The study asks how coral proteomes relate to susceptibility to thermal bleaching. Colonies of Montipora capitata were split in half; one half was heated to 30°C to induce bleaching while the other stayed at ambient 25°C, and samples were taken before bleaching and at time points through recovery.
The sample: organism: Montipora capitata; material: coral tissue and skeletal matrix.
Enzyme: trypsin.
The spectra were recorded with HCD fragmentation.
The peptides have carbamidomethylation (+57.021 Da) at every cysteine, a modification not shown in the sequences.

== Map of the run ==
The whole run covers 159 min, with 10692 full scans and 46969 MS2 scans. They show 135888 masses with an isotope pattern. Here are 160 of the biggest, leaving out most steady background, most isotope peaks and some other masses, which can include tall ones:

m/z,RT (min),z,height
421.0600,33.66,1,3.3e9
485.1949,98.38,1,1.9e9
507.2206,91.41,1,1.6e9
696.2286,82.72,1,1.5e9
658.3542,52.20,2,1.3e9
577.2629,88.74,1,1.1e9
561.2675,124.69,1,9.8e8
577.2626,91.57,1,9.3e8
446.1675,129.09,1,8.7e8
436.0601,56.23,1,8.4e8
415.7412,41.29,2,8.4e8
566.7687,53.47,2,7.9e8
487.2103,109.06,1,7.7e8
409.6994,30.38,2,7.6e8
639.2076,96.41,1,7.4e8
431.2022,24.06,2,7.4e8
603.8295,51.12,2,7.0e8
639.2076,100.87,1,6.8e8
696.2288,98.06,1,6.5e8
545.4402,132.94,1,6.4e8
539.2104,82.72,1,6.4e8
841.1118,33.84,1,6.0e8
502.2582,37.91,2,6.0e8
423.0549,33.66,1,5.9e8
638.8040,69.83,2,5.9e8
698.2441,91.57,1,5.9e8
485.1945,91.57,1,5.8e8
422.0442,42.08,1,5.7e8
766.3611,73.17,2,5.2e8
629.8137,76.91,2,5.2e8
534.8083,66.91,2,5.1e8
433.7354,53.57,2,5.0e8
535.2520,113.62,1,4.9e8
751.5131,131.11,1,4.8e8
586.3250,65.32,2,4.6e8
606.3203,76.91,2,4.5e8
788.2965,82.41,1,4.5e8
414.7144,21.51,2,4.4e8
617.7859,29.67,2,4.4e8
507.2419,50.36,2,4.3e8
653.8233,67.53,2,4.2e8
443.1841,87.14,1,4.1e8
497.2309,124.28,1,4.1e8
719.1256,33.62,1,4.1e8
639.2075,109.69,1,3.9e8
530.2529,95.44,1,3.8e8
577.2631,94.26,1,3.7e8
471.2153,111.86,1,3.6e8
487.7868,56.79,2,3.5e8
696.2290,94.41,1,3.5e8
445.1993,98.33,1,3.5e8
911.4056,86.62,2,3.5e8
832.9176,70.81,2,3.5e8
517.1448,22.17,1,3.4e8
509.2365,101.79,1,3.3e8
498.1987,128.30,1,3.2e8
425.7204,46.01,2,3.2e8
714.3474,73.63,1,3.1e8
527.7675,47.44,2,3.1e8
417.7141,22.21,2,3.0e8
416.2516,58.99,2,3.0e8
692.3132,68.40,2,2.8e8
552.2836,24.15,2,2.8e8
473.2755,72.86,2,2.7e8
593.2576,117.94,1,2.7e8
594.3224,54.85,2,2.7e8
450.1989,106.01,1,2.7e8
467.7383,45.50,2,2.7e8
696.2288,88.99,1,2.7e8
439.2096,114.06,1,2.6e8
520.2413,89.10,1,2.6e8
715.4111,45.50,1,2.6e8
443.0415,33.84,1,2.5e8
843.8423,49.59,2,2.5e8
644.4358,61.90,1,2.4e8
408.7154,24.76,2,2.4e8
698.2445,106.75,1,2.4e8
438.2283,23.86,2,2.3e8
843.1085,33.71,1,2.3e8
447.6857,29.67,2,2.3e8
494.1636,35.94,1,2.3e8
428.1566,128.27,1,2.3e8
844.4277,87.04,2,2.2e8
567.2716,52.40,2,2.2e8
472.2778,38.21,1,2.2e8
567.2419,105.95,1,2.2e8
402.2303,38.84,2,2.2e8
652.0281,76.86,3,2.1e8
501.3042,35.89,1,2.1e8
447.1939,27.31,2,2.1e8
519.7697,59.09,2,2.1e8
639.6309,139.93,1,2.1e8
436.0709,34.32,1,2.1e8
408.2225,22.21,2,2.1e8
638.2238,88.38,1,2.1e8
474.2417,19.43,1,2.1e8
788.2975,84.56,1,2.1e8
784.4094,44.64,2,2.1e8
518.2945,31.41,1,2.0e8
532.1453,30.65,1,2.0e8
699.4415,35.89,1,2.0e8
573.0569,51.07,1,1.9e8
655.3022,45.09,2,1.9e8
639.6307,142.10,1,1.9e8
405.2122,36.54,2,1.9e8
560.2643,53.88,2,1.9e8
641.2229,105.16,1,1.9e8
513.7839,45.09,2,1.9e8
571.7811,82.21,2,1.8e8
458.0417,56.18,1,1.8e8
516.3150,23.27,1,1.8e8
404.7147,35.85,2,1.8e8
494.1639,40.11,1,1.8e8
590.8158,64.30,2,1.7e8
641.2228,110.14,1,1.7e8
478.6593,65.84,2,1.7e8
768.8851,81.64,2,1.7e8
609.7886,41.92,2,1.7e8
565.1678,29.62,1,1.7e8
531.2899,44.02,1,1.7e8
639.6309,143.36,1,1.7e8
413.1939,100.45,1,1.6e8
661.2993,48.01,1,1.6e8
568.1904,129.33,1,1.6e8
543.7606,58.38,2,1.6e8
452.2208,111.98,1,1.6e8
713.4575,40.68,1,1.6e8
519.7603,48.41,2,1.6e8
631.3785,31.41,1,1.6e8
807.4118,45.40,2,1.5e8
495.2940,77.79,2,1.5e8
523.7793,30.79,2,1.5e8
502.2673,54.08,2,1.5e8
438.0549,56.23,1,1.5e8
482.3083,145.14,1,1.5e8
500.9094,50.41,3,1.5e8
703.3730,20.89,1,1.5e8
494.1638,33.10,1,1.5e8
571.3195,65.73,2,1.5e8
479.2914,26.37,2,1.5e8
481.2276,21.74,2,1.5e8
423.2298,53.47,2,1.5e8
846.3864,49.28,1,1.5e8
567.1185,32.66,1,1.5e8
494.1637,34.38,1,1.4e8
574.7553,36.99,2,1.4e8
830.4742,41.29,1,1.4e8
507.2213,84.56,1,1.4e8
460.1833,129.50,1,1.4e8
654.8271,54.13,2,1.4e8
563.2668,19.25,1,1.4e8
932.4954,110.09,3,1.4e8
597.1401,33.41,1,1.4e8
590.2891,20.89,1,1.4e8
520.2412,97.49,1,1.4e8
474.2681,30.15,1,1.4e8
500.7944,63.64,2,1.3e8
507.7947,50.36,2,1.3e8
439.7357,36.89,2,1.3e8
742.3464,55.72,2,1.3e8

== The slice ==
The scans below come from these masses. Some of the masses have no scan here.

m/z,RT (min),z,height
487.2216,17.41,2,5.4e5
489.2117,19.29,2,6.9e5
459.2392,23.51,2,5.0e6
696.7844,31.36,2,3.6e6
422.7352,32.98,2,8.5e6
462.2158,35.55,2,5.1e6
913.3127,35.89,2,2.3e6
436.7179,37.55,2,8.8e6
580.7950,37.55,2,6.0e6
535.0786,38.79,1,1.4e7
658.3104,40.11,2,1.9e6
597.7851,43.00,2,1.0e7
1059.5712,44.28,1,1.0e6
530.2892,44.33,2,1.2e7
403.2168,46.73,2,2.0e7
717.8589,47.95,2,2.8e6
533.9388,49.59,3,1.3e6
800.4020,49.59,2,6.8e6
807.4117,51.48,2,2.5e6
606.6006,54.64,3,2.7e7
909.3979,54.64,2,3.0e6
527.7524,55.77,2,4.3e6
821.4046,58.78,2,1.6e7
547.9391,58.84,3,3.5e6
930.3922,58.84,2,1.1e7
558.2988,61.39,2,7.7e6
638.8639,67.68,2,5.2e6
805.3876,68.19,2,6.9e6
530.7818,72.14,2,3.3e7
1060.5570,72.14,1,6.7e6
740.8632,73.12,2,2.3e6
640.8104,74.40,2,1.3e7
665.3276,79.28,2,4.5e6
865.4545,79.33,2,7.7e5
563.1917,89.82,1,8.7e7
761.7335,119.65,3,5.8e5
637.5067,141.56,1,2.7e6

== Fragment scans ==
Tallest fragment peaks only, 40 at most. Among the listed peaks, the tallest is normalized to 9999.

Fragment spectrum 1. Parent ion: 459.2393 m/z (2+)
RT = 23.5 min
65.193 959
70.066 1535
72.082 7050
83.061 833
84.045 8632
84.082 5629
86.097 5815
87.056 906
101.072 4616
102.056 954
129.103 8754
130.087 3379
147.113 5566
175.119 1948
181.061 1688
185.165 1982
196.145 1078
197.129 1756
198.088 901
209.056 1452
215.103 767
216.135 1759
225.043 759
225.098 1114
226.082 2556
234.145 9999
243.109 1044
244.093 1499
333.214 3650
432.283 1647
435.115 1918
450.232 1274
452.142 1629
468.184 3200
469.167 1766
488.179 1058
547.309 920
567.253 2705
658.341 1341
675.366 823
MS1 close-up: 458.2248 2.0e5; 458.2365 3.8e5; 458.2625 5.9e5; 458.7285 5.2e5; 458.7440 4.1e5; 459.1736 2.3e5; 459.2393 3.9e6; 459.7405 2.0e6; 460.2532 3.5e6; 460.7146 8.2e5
Ranked matches: {"QNQDVVSK": "almost certain, 99%"}
Peak annotations: {"y2": 234.145, "y1-H2O": 129.103, "Q-NH3 immonium": 84.045, "V immonium": 72.082, "K-NH3 immonium": 84.082, "y1": 147.113, "a1": 101.072, "y3": 333.214, "y1-NH3": 130.087, "b4-H2O": 468.184, "b5-H2O": 567.253, "b2-NH3": 226.082, "b4-NH3": 469.167, "y2-H2O": 216.135, "y4": 432.283, "internal QD": 244.093, "y6-NH3": 658.341, "prec-H2O++": 450.232, "b2-H2O": 225.098, "b2": 243.109, "y5": 547.309, "N immonium": 87.056, "y6": 675.366, "internal DV": 215.103}

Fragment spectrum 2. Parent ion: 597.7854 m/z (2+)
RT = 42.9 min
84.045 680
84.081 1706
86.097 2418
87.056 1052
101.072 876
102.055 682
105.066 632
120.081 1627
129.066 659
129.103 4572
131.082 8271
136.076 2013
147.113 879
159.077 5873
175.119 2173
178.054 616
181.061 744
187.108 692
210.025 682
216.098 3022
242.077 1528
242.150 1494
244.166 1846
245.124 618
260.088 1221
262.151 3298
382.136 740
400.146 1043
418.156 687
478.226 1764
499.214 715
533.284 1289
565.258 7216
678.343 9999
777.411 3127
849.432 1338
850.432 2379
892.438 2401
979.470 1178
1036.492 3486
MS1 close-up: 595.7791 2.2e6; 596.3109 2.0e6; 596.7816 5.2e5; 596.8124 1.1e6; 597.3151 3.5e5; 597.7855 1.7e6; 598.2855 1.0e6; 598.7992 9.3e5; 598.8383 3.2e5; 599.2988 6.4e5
Ranked matches: {"SAGSFWWEPK": "more likely than not, 75%"}
Peak annotations: {"a2": 131.082, "b2": 159.077, "y1-H2O": 129.103, "y8": 1036.492, "b3": 216.098, "y6": 892.438, "y2": 244.166, "K-NH3 immonium": 84.081, "F immonium": 120.081, "y7": 979.470, "y1": 147.113, "E immonium": 102.055, "E-H2O immonium": 84.045}

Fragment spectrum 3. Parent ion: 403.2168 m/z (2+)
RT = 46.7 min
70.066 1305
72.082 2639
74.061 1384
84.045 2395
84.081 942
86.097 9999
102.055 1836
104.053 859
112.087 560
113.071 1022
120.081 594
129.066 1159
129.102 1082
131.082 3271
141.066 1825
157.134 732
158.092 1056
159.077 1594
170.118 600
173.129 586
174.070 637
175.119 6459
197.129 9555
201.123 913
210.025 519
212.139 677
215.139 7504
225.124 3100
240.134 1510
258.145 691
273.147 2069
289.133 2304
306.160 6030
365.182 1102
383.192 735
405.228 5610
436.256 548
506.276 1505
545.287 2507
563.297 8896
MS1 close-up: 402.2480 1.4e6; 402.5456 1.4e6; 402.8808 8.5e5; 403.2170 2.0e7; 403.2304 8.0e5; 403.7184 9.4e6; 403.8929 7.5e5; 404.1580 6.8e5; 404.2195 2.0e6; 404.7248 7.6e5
Ranked matches: {"ELGTVMR": "more likely than not, 75%", "EIGTVMR": "less likely, 15%"}
The sequence fits with Ile and with Leu.
Peak annotations (best match): {"L/I immonium": 86.097, "y5": 563.297, "a2": 215.139, "y1": 175.119, "y2": 306.160, "y3": 405.228, "internal GT-CO": 131.082, "b2-H2O": 225.124, "V immonium": 72.082, "y5-H2O": 545.287, "E-H2O immonium": 84.045, "y2-NH3": 289.133, "y5-H2O++": 273.147, "a1": 102.055, "internal GT-H2O": 141.066, "internal GT": 159.077, "internal GTV-H2O": 240.134, "y4": 506.276, "T immonium": 74.061, "y1-NH3": 158.092, "internal TV": 201.123, "M immonium": 104.053, "b4-H2O": 383.192, "internal GTV": 258.145, "internal TV-CO": 173.129, "R-NH3 immonium": 112.087}

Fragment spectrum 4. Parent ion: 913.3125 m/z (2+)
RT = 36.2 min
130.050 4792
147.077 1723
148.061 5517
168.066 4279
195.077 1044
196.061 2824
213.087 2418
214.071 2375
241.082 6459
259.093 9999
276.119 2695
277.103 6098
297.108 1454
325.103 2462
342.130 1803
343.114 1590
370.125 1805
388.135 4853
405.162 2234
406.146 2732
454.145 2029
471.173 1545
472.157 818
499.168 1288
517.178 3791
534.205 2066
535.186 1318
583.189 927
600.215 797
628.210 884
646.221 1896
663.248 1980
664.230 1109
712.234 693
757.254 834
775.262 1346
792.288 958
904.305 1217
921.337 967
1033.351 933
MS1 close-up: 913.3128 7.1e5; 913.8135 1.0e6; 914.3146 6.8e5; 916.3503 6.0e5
Ranked matches: {"EEEEEEEEEEEEEE": "almost certain, 99%"}
Peak annotations: {"b2": 259.093, "b2-H2O": 241.082, "y2": 277.103, "y1": 148.061, "b3": 388.135, "y1-H2O": 130.050, "b4": 517.178, "y3": 406.146, "b5": 646.221, "b3-H2O": 370.125, "b6": 775.262, "y4": 535.186, "b4-H2O": 499.168, "b7": 904.305, "y5": 664.230, "b8": 1033.351, "b5-H2O": 628.210, "b6-H2O": 757.254}

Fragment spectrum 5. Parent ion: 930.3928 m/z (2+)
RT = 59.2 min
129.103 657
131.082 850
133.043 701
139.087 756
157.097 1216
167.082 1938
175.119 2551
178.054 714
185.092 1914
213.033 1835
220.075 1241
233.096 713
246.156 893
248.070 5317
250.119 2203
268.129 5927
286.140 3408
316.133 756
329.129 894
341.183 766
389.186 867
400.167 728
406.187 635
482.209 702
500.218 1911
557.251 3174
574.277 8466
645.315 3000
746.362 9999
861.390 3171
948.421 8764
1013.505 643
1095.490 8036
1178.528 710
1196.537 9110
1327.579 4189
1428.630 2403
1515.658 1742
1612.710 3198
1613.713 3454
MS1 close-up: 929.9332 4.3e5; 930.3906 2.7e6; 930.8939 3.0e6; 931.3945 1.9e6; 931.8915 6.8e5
Ranked matches: unassigned

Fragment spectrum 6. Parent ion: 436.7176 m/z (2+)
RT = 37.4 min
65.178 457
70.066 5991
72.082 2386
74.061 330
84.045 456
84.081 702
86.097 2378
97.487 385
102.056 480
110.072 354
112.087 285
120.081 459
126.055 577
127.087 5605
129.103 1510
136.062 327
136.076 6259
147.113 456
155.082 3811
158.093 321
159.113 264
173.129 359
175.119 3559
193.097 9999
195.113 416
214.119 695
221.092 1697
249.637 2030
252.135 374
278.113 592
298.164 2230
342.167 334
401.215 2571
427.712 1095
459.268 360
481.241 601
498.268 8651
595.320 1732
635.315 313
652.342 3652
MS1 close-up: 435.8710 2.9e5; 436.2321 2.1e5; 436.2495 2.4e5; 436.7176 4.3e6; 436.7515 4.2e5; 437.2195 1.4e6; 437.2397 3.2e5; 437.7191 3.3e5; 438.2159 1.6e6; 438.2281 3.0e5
Ranked matches: {"GYGPPPER": "almost certain, 98%"}
Peak annotations: {"a2": 193.097, "y4": 498.268, "Y immonium": 136.076, "P immonium": 70.066, "internal GP-CO": 127.087, "internal GP": 155.082, "y6": 652.342, "y1": 175.119, "y3": 401.215, "y5++": 298.164, "y4++": 249.637, "y5": 595.320, "b2": 221.092, "prec-H2O++": 427.712, "y4-NH3": 481.241, "b3": 278.113, "E immonium": 102.056, "E-H2O immonium": 84.045, "internal PP": 195.113, "internal GPP": 252.135, "y1-NH3": 158.093, "y6-NH3": 635.315, "R-NH3 immonium": 112.087}

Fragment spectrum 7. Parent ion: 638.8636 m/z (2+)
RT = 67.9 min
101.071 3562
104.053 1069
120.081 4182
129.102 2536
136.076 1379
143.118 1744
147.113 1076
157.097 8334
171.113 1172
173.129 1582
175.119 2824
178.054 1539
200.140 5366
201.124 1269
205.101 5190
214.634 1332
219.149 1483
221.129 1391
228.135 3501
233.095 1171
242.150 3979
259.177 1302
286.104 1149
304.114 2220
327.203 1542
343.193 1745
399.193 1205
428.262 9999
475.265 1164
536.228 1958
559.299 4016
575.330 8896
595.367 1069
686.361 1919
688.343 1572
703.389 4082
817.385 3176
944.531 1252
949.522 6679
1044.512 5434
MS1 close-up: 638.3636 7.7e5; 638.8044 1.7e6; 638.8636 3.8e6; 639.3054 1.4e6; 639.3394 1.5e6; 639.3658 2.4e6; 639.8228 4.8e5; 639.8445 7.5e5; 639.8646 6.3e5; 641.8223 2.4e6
Ranked matches: no peptide assigned

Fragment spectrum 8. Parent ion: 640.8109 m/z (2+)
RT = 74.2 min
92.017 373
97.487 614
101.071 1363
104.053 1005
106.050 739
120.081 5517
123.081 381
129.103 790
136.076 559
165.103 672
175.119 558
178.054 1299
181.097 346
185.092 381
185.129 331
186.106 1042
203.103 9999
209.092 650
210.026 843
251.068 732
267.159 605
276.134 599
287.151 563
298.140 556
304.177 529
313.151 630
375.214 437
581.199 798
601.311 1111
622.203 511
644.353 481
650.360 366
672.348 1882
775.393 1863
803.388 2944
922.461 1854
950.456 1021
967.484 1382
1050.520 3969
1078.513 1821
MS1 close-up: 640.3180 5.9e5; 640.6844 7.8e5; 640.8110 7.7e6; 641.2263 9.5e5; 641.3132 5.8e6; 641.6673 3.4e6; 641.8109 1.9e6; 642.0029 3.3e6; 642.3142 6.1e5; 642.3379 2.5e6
Ranked matches: {"FRAPEAMFQPS": "almost certain, 99%"}
Peak annotations: {"y2": 203.103, "F immonium": 120.081, "a9": 1050.520, "b7": 803.388, "b6": 672.348, "a7": 775.393, "a8": 922.461, "b9": 1078.513, "Q immonium": 101.071, "b5": 601.311, "b8": 950.456, "M immonium": 104.053, "y1": 106.050, "y3-H2O": 313.151, "internal FQ": 276.134, "b2-NH3": 287.151, "internal APE": 298.140, "b2": 304.177, "a6": 644.353, "b3": 375.214, "y2-H2O": 185.092}

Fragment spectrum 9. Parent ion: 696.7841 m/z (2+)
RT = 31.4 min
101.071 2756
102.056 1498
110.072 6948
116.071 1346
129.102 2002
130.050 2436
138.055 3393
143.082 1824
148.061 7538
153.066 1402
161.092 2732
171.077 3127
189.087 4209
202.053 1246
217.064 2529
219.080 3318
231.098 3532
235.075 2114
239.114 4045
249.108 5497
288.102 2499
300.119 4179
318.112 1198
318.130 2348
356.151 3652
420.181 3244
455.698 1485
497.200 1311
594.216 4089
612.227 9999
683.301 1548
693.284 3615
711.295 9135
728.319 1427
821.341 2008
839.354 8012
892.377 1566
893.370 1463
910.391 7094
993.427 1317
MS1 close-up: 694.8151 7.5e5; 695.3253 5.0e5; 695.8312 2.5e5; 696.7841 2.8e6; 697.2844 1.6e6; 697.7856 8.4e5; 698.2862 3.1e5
Ranked matches: {"HTDEEVQAM[Oxidation]STE": "almost certain, 99%"}
Peak annotations: {"b5": 612.227, "b6": 711.295, "b7": 839.354, "y1": 148.061, "b8": 910.391, "H immonium": 110.072, "y2": 249.108, "internal ST": 189.087, "b5-H2O": 594.216, "b2": 239.114, "b6++": 356.151, "b6-H2O": 693.284, "y2-H2O": 231.098, "internal AM[Oxidation]": 219.080, "b7++": 420.181, "internal ST-H2O": 171.077, "Q immonium": 101.071, "internal ST-CO": 161.092, "internal M[Oxidation]S-H2O": 217.064, "y1-H2O": 130.050, "y3-H2O": 318.130, "internal M[Oxidation]S": 235.075, "b7-H2O": 821.341, "b8-H2O": 892.377, "a6": 683.301, "E immonium": 102.056, "b8++": 455.698, "b8-NH3": 893.370, "b9-CH4SO": 993.427}

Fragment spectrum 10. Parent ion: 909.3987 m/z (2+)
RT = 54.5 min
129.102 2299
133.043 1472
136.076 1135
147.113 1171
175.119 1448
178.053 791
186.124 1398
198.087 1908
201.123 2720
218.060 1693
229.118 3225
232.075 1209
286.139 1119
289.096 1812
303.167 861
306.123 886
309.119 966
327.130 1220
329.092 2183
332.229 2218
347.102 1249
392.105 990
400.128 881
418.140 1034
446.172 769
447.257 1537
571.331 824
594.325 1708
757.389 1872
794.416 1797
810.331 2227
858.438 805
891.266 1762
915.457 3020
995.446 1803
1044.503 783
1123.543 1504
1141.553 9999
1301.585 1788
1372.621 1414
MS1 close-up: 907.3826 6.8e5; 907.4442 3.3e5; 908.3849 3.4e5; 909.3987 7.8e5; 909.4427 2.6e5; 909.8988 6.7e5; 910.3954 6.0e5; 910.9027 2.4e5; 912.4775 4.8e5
Ranked matches: {"VEGCACPEGTYFDGKK": "almost certain, 99%"}
Peak annotations: {"y10": 1141.553, "b2": 229.118, "y8": 915.457, "a2": 201.123, "y1-H2O": 129.102, "y3": 332.229, "internal EGC-H2O": 329.092, "y6": 757.389, "internal GCA": 289.096, "y11": 1301.585, "y5": 594.325, "internal GC": 218.060, "y4": 447.257, "y10-H2O": 1123.543, "C(cam) immonium": 133.043, "y12": 1372.621, "internal GK": 186.124, "internal EGC": 347.102, "internal CA": 232.075, "y1": 147.113, "Y immonium": 136.076, "b3": 286.139, "internal EGCA": 418.140, "internal CAC": 392.105, "y7": 858.438, "y9": 1044.503, "b4": 446.172}

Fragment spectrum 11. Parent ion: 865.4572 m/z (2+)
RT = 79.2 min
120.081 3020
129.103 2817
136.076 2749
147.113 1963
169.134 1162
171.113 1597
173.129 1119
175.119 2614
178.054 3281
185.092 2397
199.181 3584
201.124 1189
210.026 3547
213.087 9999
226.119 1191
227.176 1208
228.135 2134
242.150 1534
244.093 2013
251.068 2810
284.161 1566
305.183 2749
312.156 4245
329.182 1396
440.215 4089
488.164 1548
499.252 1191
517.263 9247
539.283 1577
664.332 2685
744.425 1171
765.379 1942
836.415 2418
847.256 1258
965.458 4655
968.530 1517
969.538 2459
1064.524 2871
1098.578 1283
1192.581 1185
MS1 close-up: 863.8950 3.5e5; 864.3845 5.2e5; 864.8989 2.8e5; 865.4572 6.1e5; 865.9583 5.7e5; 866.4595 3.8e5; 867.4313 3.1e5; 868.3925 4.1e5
Ranked matches: {"LIPDVQVEATFPDGTK": "almost certain, 99%"}
Peak annotations: {"y5": 517.263, "y9": 965.458, "internal PDV": 312.156, "internal PDVQ": 440.215, "a2": 199.181, "F immonium": 120.081, "y10": 1064.524, "y1-H2O": 129.103, "y3": 305.183, "y6": 664.332, "y8": 836.415, "y1": 147.113, "y7": 765.379, "internal PDVQV": 539.283, "b2": 227.176, "y5-H2O": 499.252, "y11": 1192.581}

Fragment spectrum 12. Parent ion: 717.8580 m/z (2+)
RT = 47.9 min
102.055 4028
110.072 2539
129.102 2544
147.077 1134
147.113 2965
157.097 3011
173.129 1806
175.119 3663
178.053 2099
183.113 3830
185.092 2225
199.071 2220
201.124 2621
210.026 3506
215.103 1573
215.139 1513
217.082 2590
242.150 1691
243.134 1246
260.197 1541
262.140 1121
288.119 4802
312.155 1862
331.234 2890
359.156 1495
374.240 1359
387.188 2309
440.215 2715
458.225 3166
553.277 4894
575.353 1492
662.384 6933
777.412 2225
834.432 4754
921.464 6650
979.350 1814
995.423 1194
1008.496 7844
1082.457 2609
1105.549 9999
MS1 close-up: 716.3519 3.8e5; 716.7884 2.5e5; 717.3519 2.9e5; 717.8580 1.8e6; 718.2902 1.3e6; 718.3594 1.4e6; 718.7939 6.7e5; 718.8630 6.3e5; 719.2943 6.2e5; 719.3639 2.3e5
Ranked matches: {"LSEPSSGDSSTVIR": "almost certain, 99%"}
Peak annotations: {"y11": 1105.549, "y10": 1008.496, "y6": 662.384, "y9": 921.464, "y11++": 553.277, "y8": 834.432, "E immonium": 102.055, "b2-H2O": 183.113, "y1": 175.119, "internal PS-CO": 157.097, "b2": 201.124, "internal SE": 217.082, "internal PS": 185.092, "y7": 777.412, "internal SE-H2O": 199.071, "b3-H2O": 312.155, "a2": 173.129, "y5": 575.353}

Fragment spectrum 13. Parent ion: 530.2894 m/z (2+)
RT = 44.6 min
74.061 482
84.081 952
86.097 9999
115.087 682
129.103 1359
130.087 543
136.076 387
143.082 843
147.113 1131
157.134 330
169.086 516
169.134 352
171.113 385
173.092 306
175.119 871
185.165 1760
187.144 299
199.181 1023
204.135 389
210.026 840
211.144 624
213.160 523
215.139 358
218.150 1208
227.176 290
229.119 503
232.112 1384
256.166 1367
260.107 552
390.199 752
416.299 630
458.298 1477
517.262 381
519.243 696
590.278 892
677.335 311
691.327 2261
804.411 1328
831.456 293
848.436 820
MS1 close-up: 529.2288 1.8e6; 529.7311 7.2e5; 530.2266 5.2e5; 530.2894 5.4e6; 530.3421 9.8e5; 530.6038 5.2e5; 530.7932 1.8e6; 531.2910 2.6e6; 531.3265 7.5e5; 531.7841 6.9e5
Ranked matches: {"AAIITAEGDAK": "almost certain, 99%"}
Peak annotations: {"L/I immonium": 86.097, "y7": 691.327, "b3": 256.166, "y1-H2O": 129.103, "y8": 804.411, "y2": 218.150, "y1": 147.113, "internal II-CO": 199.181, "K-NH3 immonium": 84.081, "y6": 590.278, "b2": 143.082, "y4": 390.199, "y5": 519.243, "a2": 115.087, "y1-NH3": 130.087, "T immonium": 74.061, "internal IT": 215.139, "internal TA": 173.092, "internal IT-CO": 187.144, "internal II": 227.176}

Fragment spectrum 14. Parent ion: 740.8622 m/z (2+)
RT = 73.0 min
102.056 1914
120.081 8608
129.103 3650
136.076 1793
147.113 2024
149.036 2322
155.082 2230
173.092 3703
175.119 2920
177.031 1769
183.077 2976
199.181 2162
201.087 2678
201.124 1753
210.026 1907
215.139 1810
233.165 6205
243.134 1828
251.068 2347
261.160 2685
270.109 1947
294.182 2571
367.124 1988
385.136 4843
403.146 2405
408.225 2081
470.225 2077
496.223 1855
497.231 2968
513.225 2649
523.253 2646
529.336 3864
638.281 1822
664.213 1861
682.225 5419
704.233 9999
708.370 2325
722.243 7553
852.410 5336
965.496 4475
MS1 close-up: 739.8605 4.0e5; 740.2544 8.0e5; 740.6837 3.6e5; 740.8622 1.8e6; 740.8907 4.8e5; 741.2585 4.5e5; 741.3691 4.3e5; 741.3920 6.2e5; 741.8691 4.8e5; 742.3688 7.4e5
Ranked matches: {"EASDIILTDDNFK": "almost certain, 99%"}
Peak annotations: {"F immonium": 120.081, "y7": 852.410, "b4-H2O": 385.136, "y8": 965.496, "a2": 173.092, "y1-H2O": 129.103, "b2-H2O": 183.077, "b2": 201.087, "y4": 523.253, "y2": 294.182, "b4": 403.146, "y3": 408.225, "y1": 147.113, "b3-H2O": 270.109, "a1": 102.056, "y5": 638.281}

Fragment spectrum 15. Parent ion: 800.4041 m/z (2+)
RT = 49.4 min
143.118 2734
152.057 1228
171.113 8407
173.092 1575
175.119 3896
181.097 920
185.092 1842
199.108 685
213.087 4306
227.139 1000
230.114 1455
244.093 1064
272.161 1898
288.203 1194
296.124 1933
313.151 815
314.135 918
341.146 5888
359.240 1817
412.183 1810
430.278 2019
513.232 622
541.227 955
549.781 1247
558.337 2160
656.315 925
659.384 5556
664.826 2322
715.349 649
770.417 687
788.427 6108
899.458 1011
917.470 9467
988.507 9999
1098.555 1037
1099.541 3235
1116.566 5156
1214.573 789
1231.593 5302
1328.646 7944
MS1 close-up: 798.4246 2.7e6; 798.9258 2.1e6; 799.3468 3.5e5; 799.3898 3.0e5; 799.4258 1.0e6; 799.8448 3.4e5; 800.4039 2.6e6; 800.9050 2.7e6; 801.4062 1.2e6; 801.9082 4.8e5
Ranked matches: {"VATPDQAEETQAAIR": "almost certain, 99%"}
Peak annotations: {"y9": 988.507, "y8": 917.470, "b2": 171.113, "y12": 1328.646, "y7": 788.427, "internal PDQ": 341.146, "y6": 659.384, "y11": 1231.593, "y10": 1116.566, "internal PD": 213.087, "y1": 175.119, "y10-NH3": 1099.541, "a2": 143.118, "y12++": 664.826, "y5": 558.337, "y4": 430.278, "internal TPD-H2O": 296.124, "b3": 272.161, "internal PD-CO": 185.092, "y3": 359.240, "internal PDQA": 412.183, "internal AT": 173.092, "internal TQ": 230.114, "y10-H2O++": 549.781, "y2": 288.203, "internal DQ": 244.093, "y10-H2O": 1098.555, "y8-H2O": 899.458, "internal PDQAE": 541.227, "y12-NH3++": 656.315, "internal TP-H2O": 181.097, "internal TPD": 314.135, "y11-NH3": 1214.573, "y7-H2O": 770.417, "internal TP": 199.108, "y13++": 715.349}

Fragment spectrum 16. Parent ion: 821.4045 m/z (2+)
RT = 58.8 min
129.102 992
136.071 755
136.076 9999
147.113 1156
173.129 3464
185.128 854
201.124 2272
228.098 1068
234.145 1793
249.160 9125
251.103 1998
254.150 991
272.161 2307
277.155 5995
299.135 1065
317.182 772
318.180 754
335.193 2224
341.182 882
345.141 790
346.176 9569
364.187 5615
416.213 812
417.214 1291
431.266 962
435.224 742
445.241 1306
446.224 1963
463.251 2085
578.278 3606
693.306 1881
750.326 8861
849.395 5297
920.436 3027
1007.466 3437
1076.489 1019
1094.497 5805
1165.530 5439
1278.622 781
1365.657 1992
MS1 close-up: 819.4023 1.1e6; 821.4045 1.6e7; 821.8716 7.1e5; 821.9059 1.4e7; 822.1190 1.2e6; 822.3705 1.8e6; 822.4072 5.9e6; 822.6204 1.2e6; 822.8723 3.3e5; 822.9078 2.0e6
Ranked matches: {"LYSIASSAVGDDQTSK": "almost certain, 99%"}
Peak annotations: {"Y immonium": 136.076, "b3-H2O": 346.176, "a2": 249.160, "y7": 750.326, "b2": 277.155, "y11": 1094.497, "b3": 364.187, "y12": 1165.530, "y8": 849.395, "y5": 578.278, "internal SI-CO": 173.129, "y10": 1007.466, "y9": 920.436, "internal SIA": 272.161, "internal SI": 201.124, "y3": 335.193, "y4": 463.251, "internal YS": 251.103, "y14": 1365.657, "y4-NH3": 446.224, "y6": 693.306, "y2": 234.145, "y4-H2O": 445.241, "y1": 147.113, "y11-H2O": 1076.489, "y1-H2O": 129.102, "internal SIA-H2O": 254.150, "internal IA": 185.128, "internal DQT": 345.141, "y13": 1278.622, "y3-H2O": 317.182, "internal YSIA": 435.224}

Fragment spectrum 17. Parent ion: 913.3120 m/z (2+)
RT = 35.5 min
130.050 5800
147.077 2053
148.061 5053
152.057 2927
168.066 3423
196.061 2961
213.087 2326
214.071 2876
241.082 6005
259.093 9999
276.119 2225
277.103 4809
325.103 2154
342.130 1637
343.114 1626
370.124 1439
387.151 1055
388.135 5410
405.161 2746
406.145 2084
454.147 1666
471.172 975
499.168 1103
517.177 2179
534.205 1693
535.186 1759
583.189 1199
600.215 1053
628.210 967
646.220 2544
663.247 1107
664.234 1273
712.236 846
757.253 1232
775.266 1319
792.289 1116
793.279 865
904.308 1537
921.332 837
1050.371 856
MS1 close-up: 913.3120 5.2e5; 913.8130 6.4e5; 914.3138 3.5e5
Same precursor as scan 4. The peaks in common include that scan's b5, b6, b7, y1, y2, y3, y4 and y5.
Ranked matches: {"EEEEEEEEEEEEEE": "almost certain, 99%"}
Peak annotations: {"b2": 259.093, "b2-H2O": 241.082, "y1-H2O": 130.050, "b3": 388.135, "y1": 148.061, "y2": 277.103, "b5": 646.220, "b4": 517.177, "y3": 406.145, "y4": 535.186, "b7": 904.308, "b3-H2O": 370.124, "b6": 775.266, "y5": 664.234, "b6-H2O": 757.253, "b4-H2O": 499.168, "b5-H2O": 628.210, "y6": 793.279}

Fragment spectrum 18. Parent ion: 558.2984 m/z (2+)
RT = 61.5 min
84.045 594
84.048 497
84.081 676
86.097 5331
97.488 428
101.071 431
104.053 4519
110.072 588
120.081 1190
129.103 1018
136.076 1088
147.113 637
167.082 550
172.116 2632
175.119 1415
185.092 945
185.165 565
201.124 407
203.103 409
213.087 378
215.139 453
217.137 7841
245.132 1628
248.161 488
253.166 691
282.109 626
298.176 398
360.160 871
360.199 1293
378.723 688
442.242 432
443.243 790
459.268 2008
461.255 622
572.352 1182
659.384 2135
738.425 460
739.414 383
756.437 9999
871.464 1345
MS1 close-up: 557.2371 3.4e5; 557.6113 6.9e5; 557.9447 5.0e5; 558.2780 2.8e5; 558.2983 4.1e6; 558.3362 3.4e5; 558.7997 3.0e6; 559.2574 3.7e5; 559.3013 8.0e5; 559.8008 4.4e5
Ranked matches: {"MLDPSIVGQR": "almost certain, 99%"}
Peak annotations: {"y7": 756.437, "a2": 217.137, "L/I immonium": 86.097, "M immonium": 104.053, "y6": 659.384, "y4": 459.268, "b2": 245.132, "y1": 175.119, "y8": 871.464, "y3": 360.199, "y5": 572.352, "internal PS": 185.092, "b3": 360.160, "y7++": 378.723, "Q-NH3 immonium": 84.045, "internal PS-H2O": 167.082, "y7-H2O": 738.425, "y4-NH3": 442.242, "Q immonium": 101.071, "internal SI": 201.124, "internal PSI": 298.176, "y7-NH3": 739.414, "internal DP": 213.087}

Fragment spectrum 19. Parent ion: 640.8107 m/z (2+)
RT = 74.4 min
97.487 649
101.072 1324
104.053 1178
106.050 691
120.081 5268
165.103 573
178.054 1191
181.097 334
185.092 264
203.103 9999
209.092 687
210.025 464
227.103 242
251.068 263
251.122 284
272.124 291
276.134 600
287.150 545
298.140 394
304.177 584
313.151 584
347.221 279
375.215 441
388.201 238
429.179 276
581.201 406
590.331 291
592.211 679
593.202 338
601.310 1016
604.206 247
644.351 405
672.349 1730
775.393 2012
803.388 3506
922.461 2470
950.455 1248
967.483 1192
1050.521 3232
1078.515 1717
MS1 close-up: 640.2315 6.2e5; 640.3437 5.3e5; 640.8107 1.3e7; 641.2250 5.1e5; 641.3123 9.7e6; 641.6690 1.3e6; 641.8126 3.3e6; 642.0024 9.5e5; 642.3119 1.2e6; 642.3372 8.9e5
Same precursor as scan 8 and at about the same time. Recurring here: that scan's b3, b5, b6, b7, b8, b9, y1 and y2.
Ranked matches: {"FRAPEAMFQPS": "almost certain, 99%"}
Peak annotations: {"y2": 203.103, "F immonium": 120.081, "b7": 803.388, "a9": 1050.521, "a8": 922.461, "a7": 775.393, "b6": 672.349, "b9": 1078.515, "Q immonium": 101.072, "b8": 950.455, "M immonium": 104.053, "b5": 601.310, "y1": 106.050, "internal PE-H2O": 209.092, "internal FQ": 276.134, "y3-H2O": 313.151, "b2": 304.177, "b2-NH3": 287.150, "b3": 375.215, "a6": 644.351, "internal APE": 298.140, "a3": 347.221, "internal PEAM": 429.179, "y2-H2O": 185.092, "internal PE": 227.103}

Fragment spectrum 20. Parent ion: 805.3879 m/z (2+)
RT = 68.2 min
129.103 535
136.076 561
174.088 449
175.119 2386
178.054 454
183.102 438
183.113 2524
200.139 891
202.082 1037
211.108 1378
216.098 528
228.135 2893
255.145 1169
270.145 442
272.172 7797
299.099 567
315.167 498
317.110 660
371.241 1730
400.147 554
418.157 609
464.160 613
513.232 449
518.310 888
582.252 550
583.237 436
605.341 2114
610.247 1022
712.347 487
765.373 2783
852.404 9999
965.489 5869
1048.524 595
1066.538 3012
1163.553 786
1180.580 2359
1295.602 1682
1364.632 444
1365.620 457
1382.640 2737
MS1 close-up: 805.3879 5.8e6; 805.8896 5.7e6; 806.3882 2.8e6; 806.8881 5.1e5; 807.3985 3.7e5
Ranked matches: not identified

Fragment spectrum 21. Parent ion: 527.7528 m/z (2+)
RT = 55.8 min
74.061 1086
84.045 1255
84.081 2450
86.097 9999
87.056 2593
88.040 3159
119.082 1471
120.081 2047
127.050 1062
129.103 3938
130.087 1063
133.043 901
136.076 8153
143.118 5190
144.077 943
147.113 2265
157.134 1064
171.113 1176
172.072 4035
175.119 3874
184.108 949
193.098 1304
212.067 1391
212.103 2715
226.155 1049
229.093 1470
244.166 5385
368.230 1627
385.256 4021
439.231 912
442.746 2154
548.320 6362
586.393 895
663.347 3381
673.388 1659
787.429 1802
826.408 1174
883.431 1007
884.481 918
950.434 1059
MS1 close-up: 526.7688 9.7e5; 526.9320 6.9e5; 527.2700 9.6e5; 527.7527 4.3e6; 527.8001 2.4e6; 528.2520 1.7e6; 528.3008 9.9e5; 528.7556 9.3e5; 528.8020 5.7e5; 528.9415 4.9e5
Ranked matches: {"NGGYDYPLR": "almost certain, 99%"}
Peak annotations: {"L/I immonium": 86.097, "Y immonium": 136.076, "y4": 548.320, "b2": 172.072, "y3": 385.256, "y1": 175.119, "y5": 663.347, "D immonium": 88.040, "a1": 87.056, "y3-NH3": 368.230, "b3": 229.093, "b3-NH3": 212.067, "y6": 826.408, "y7": 883.431, "a2": 144.077}

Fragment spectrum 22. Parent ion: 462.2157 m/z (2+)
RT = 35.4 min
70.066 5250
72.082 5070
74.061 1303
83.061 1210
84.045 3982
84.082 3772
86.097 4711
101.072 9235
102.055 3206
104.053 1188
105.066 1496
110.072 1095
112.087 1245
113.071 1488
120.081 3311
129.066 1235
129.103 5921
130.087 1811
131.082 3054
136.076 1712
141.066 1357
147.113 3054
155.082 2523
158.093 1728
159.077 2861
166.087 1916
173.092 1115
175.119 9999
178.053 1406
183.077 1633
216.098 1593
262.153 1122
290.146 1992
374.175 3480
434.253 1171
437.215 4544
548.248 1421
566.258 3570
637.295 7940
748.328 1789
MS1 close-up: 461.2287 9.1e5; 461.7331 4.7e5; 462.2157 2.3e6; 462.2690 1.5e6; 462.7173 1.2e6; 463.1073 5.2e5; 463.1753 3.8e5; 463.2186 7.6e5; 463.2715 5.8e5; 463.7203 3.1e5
Ranked matches: {"ASQAEFDR": "almost certain, 98%"}
Peak annotations: {"y1": 175.119, "Q immonium": 101.072, "y5": 637.295, "y3": 437.215, "E-H2O immonium": 84.045, "y4": 566.258, "y6-H2O++": 374.175, "F immonium": 120.081, "E immonium": 102.055, "a2": 131.082, "b2": 159.077, "y2": 290.146, "y6-NH3": 748.328, "y1-NH3": 158.093, "internal SQ": 216.098, "y4-H2O": 548.248, "b2-H2O": 141.066, "R-NH3 immonium": 112.087}

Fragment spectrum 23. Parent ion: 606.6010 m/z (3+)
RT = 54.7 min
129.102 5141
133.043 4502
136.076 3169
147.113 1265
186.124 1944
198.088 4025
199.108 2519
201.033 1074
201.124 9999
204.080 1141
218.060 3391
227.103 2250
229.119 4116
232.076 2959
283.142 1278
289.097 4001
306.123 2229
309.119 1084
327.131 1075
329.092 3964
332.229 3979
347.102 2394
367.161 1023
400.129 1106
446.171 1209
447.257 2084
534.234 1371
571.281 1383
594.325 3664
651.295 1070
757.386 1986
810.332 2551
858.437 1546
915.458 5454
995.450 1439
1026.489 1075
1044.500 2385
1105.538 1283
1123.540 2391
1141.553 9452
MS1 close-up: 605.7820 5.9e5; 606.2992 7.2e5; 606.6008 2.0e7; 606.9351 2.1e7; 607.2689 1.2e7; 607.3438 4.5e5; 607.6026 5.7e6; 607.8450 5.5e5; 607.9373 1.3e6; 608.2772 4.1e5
The same neutral mass as scan 10, in a different charge state and at about the same time. Shared peaks include scan 10's y3, y4, y5, y6, y7, y8, y9 and y10.
Ranked matches: {"VEGCACPEGTYFDGKK": "almost certain, 99%"}
Peak annotations: {"a2": 201.124, "y10": 1141.553, "y8": 915.458, "y1-H2O": 129.102, "C(cam) immonium": 133.043, "b2": 229.119, "internal GCA": 289.097, "y3": 332.229, "internal EGC-H2O": 329.092, "y5": 594.325, "internal GC": 218.060, "Y immonium": 136.076, "internal CA": 232.076, "internal PE-CO": 199.108, "internal EGC": 347.102, "y10-H2O": 1123.540, "y9": 1044.500, "internal PE": 227.103, "y4": 447.257, "y6": 757.386, "internal GK": 186.124, "y7": 858.437, "y10++": 571.281, "y1": 147.113, "b4": 446.171, "internal CA-CO": 204.080, "y9-H2O": 1026.489, "y11++": 651.295}

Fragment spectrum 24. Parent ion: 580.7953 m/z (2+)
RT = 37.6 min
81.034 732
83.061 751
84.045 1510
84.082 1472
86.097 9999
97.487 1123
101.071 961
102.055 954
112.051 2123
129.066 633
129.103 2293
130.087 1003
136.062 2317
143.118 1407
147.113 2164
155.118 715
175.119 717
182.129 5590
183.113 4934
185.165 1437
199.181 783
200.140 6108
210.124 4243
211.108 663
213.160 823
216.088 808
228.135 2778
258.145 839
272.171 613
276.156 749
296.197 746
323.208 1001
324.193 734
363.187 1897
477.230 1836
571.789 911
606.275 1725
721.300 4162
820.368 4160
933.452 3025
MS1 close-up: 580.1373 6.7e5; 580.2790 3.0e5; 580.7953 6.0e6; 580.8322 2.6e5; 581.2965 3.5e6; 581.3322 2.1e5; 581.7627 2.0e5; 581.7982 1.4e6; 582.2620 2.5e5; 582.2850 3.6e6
Ranked matches: {"QVLVDENSEK": "almost certain, 99%"}
Peak annotations: {"L/I immonium": 86.097, "a2": 200.140, "b2-H2O": 210.124, "y6": 721.300, "y7": 820.368, "y8": 933.452, "b2": 228.135, "y1-H2O": 129.103, "y1": 147.113, "y3": 363.187, "y4": 477.230, "y5": 606.275, "E-H2O immonium": 84.045, "K-NH3 immonium": 84.082, "internal VL-CO": 185.165, "y1-NH3": 130.087, "b3-H2O": 323.208, "a1": 101.071, "E immonium": 102.055, "prec-H2O++": 571.789, "y2-H2O": 258.145, "internal VL": 213.160, "y2": 276.156, "b3-NH3": 324.193, "b2-NH3": 211.108}

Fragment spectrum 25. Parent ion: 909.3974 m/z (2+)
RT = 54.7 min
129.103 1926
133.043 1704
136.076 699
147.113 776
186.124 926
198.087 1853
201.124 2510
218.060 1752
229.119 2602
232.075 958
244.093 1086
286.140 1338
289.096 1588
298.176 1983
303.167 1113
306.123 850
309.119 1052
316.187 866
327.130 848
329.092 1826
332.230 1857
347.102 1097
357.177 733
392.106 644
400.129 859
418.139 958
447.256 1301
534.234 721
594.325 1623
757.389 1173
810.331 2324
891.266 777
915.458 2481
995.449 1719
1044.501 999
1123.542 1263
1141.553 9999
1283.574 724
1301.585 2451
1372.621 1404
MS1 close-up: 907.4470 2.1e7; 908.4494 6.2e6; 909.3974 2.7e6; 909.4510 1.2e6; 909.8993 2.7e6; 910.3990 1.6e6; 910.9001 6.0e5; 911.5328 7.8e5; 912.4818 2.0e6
The same neutral mass as scan 23, in a different charge state and at about the same time. Shared peaks include scan 23's y1, y3, y4, y5, y6, y8, y9 and y10.
Ranked matches: {"VEGCACPEGTYFDGKK": "almost certain, 99%"}
Peak annotations: {"y10": 1141.553, "b2": 229.119, "a2": 201.124, "y8": 915.458, "y11": 1301.585, "y1-H2O": 129.103, "y3": 332.230, "internal EGC-H2O": 329.092, "internal GC": 218.060, "C(cam) immonium": 133.043, "y5": 594.325, "internal GCA": 289.096, "y12": 1372.621, "b3": 286.140, "y4": 447.256, "y10-H2O": 1123.542, "y6": 757.389, "internal EGC": 347.102, "y9": 1044.501, "internal CA": 232.075, "internal EGCA": 418.139, "internal GK": 186.124, "y1": 147.113, "y11-H2O": 1283.574, "Y immonium": 136.076, "internal CAC": 392.106}

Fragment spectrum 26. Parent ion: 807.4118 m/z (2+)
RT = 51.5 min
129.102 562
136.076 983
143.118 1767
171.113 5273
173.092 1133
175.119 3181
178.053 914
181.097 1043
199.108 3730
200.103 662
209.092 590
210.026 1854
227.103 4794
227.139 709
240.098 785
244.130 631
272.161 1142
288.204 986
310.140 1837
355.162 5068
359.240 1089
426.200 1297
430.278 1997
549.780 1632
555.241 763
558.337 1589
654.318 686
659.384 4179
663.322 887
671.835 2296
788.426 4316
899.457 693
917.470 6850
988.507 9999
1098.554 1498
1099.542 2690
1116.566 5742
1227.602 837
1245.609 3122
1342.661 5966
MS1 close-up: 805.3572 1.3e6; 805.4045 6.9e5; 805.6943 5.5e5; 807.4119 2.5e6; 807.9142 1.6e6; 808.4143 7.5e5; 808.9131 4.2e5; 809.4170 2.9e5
Ranked matches: unassigned

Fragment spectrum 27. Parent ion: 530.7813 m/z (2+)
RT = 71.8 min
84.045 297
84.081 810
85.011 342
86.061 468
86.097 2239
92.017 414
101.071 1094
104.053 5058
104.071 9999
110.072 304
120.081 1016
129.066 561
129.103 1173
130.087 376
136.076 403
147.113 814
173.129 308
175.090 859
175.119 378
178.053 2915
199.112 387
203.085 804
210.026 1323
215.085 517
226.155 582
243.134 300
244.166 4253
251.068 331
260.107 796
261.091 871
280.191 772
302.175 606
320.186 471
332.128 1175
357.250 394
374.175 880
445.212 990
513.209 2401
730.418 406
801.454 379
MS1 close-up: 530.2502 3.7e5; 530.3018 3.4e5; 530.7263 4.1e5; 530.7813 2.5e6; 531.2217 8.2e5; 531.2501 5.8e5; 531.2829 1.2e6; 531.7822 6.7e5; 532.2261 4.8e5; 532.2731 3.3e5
Ranked matches: {"GAMAMEIIPK": "almost certain, 99%"}
Peak annotations: {"M immonium": 104.053, "y2": 244.166, "L/I immonium": 86.097, "internal AME": 332.128, "y1-H2O": 129.103, "a2": 101.071, "internal AMEI": 445.212, "internal MEI": 374.175, "y1": 147.113, "K-NH3 immonium": 84.081, "b3": 260.107, "y2-H2O": 226.155, "b2": 129.066, "y6": 730.418, "y3": 357.250, "y7": 801.454, "y1-NH3": 130.087, "E-H2O immonium": 84.045}

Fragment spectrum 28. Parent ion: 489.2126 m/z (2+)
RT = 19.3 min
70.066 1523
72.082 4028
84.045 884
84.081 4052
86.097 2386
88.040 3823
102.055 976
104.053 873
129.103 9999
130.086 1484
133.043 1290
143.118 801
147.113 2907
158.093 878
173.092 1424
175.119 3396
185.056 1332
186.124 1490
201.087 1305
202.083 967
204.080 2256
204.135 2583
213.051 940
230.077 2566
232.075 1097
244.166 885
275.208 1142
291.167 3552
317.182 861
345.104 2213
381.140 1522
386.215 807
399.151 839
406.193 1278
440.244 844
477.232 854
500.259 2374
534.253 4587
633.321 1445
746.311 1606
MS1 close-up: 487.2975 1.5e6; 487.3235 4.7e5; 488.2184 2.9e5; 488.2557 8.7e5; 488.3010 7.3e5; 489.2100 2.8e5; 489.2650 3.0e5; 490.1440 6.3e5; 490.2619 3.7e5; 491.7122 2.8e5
Ranked matches: {"AEEM[Oxidation]GGPGGR selected as M+1": "more likely than not, 65%"}
Peak annotations: {"y1": 175.119, "y6": 500.259, "P immonium": 70.066, "a2": 173.092, "b2": 201.087, "E immonium": 102.055, "E-H2O immonium": 84.045, "y1-NH3": 158.093, "M immonium": 104.053, "y4": 386.215}

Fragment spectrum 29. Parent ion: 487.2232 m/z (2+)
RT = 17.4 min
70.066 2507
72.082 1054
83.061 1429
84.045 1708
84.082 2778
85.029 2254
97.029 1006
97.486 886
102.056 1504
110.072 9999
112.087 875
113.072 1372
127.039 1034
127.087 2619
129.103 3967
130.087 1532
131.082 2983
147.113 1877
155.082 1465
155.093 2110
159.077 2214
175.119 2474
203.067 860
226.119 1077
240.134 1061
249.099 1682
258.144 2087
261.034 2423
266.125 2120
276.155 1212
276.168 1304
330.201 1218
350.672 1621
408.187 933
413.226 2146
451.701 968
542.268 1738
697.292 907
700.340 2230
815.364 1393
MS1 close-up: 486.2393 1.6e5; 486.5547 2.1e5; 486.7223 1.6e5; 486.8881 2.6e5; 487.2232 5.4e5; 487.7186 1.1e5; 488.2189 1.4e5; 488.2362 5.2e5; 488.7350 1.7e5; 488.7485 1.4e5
Ranked matches: {"ASDGTEHTR": "almost certain, 99%"}
Peak annotations: {"H immonium": 110.072, "a2": 131.082, "y1": 175.119, "y6": 700.340, "b2": 159.077, "y3": 413.226, "y4": 542.268, "E-H2O immonium": 84.045, "y6++": 350.672, "E immonium": 102.056, "y7": 815.364, "y2": 276.168, "y8++": 451.701, "y7++": 408.187, "R-NH3 immonium": 112.087}

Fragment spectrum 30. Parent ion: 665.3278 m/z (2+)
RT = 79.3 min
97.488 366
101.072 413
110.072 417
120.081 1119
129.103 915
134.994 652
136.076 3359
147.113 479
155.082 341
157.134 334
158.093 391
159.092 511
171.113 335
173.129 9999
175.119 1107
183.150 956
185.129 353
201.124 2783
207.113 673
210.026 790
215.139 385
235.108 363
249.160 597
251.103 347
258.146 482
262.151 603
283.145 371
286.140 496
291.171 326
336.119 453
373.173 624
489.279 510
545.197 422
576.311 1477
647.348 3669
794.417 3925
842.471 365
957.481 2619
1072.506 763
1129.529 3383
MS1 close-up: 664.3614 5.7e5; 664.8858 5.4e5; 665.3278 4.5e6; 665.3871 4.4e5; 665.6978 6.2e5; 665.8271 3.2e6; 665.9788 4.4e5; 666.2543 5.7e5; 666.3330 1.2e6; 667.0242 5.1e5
Ranked matches: {"SLGDYFASNLSR": "almost certain, 99%"}
Peak annotations: {"a2": 173.129, "y7": 794.417, "y6": 647.348, "y10": 1129.529, "Y immonium": 136.076, "b2": 201.124, "y8": 957.481, "y5": 576.311, "F immonium": 120.081, "y1": 175.119, "y9": 1072.506, "b4": 373.173, "y2": 262.151, "y4": 489.279, "internal LGD": 286.140, "b3": 258.146, "internal GDY": 336.119, "y1-NH3": 158.093, "internal LG": 171.113}

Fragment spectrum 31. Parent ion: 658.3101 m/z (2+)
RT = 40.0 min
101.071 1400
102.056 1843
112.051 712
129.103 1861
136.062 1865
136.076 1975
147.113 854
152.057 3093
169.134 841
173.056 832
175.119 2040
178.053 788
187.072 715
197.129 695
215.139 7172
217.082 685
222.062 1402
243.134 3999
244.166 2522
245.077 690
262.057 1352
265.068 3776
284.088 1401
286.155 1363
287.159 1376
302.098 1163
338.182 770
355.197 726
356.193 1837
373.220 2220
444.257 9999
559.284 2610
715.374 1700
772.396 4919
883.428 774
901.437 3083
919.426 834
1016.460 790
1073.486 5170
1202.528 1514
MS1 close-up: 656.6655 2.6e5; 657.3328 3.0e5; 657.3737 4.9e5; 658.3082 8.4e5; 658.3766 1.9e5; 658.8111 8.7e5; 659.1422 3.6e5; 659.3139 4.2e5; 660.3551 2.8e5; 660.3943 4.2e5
Ranked matches: {"IEGDEGGVDAPTR": "almost certain, 99%"}
Peak annotations: {"y4": 444.257, "a2": 215.139, "y11": 1073.486, "y8": 772.396, "b2": 243.134, "y9": 901.437, "y5": 559.284, "y3": 373.220, "y1": 175.119, "E immonium": 102.056, "y3-NH3": 356.193, "y7": 715.374, "y12": 1202.528, "internal EGD-H2O": 284.088, "internal EGD": 302.098, "internal GD": 173.056, "y10": 1016.460, "y9-H2O": 883.428, "internal EG": 187.072, "internal DE": 245.077, "internal DE-CO": 217.082}

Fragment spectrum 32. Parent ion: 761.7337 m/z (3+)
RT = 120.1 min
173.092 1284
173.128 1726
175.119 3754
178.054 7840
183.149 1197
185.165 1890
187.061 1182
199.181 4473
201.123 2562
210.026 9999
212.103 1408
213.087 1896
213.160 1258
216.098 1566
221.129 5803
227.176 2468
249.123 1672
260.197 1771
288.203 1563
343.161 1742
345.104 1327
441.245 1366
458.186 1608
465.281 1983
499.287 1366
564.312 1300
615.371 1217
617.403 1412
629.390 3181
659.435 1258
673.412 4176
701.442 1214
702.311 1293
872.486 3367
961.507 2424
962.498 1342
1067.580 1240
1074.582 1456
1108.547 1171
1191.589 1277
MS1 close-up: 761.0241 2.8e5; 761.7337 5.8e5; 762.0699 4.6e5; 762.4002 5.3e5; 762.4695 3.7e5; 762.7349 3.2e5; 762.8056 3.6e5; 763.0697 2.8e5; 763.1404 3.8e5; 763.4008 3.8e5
Ranked matches: {"IITHPNFNGNTLDNDIMLIK": "highly likely, 90%"}
Peak annotations: {"a2": 199.181, "b2": 227.176, "y8": 961.507, "b4": 465.281, "y2": 260.197, "internal LDN": 343.161, "internal LDND": 458.186, "y9": 1074.582, "y5": 617.403, "internal DND": 345.104, "b11-H2O": 1191.589, "b10": 1108.547}

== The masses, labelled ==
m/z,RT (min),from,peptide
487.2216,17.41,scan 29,ASDGTEHTR
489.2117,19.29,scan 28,AEEM[Oxidation]GGPGGR selected as M+1 (uncertain)
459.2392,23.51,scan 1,QNQDVVSK
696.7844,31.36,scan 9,HTDEEVQAM[Oxidation]STE
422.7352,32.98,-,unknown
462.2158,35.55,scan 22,ASQAEFDR
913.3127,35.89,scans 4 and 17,EEEEEEEEEEEEEE
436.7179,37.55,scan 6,GYGPPPER
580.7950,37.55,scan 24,QVLVDENSEK
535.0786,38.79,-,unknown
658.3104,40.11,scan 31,IEGDEGGVDAPTR
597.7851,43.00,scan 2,SAGSFWWEPK (uncertain)
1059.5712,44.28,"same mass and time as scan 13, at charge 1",AAIITAEGDAK
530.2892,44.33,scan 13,AAIITAEGDAK
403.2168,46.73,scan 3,ELGTVMR (I or L uncertain)
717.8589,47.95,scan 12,LSEPSSGDSSTVIR
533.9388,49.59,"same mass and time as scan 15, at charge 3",VATPDQAEETQAAIR
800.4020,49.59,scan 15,VATPDQAEETQAAIR
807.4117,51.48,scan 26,unknown
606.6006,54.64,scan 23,VEGCACPEGTYFDGKK
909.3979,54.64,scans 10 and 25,VEGCACPEGTYFDGKK
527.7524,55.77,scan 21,NGGYDYPLR
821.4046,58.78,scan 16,LYSIASSAVGDDQTSK
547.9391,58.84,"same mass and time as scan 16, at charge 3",LYSIASSAVGDDQTSK
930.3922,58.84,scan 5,unknown
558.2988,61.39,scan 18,MLDPSIVGQR
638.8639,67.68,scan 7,unknown
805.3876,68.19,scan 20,unknown
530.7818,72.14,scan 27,GAMAMEIIPK
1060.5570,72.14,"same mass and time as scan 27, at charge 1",GAMAMEIIPK
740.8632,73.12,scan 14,EASDIILTDDNFK
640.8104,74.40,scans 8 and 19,FRAPEAMFQPS
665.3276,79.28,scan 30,SLGDYFASNLSR
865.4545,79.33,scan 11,LIPDVQVEATFPDGTK
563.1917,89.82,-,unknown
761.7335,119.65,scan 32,IITHPNFNGNTLDNDIMLIK
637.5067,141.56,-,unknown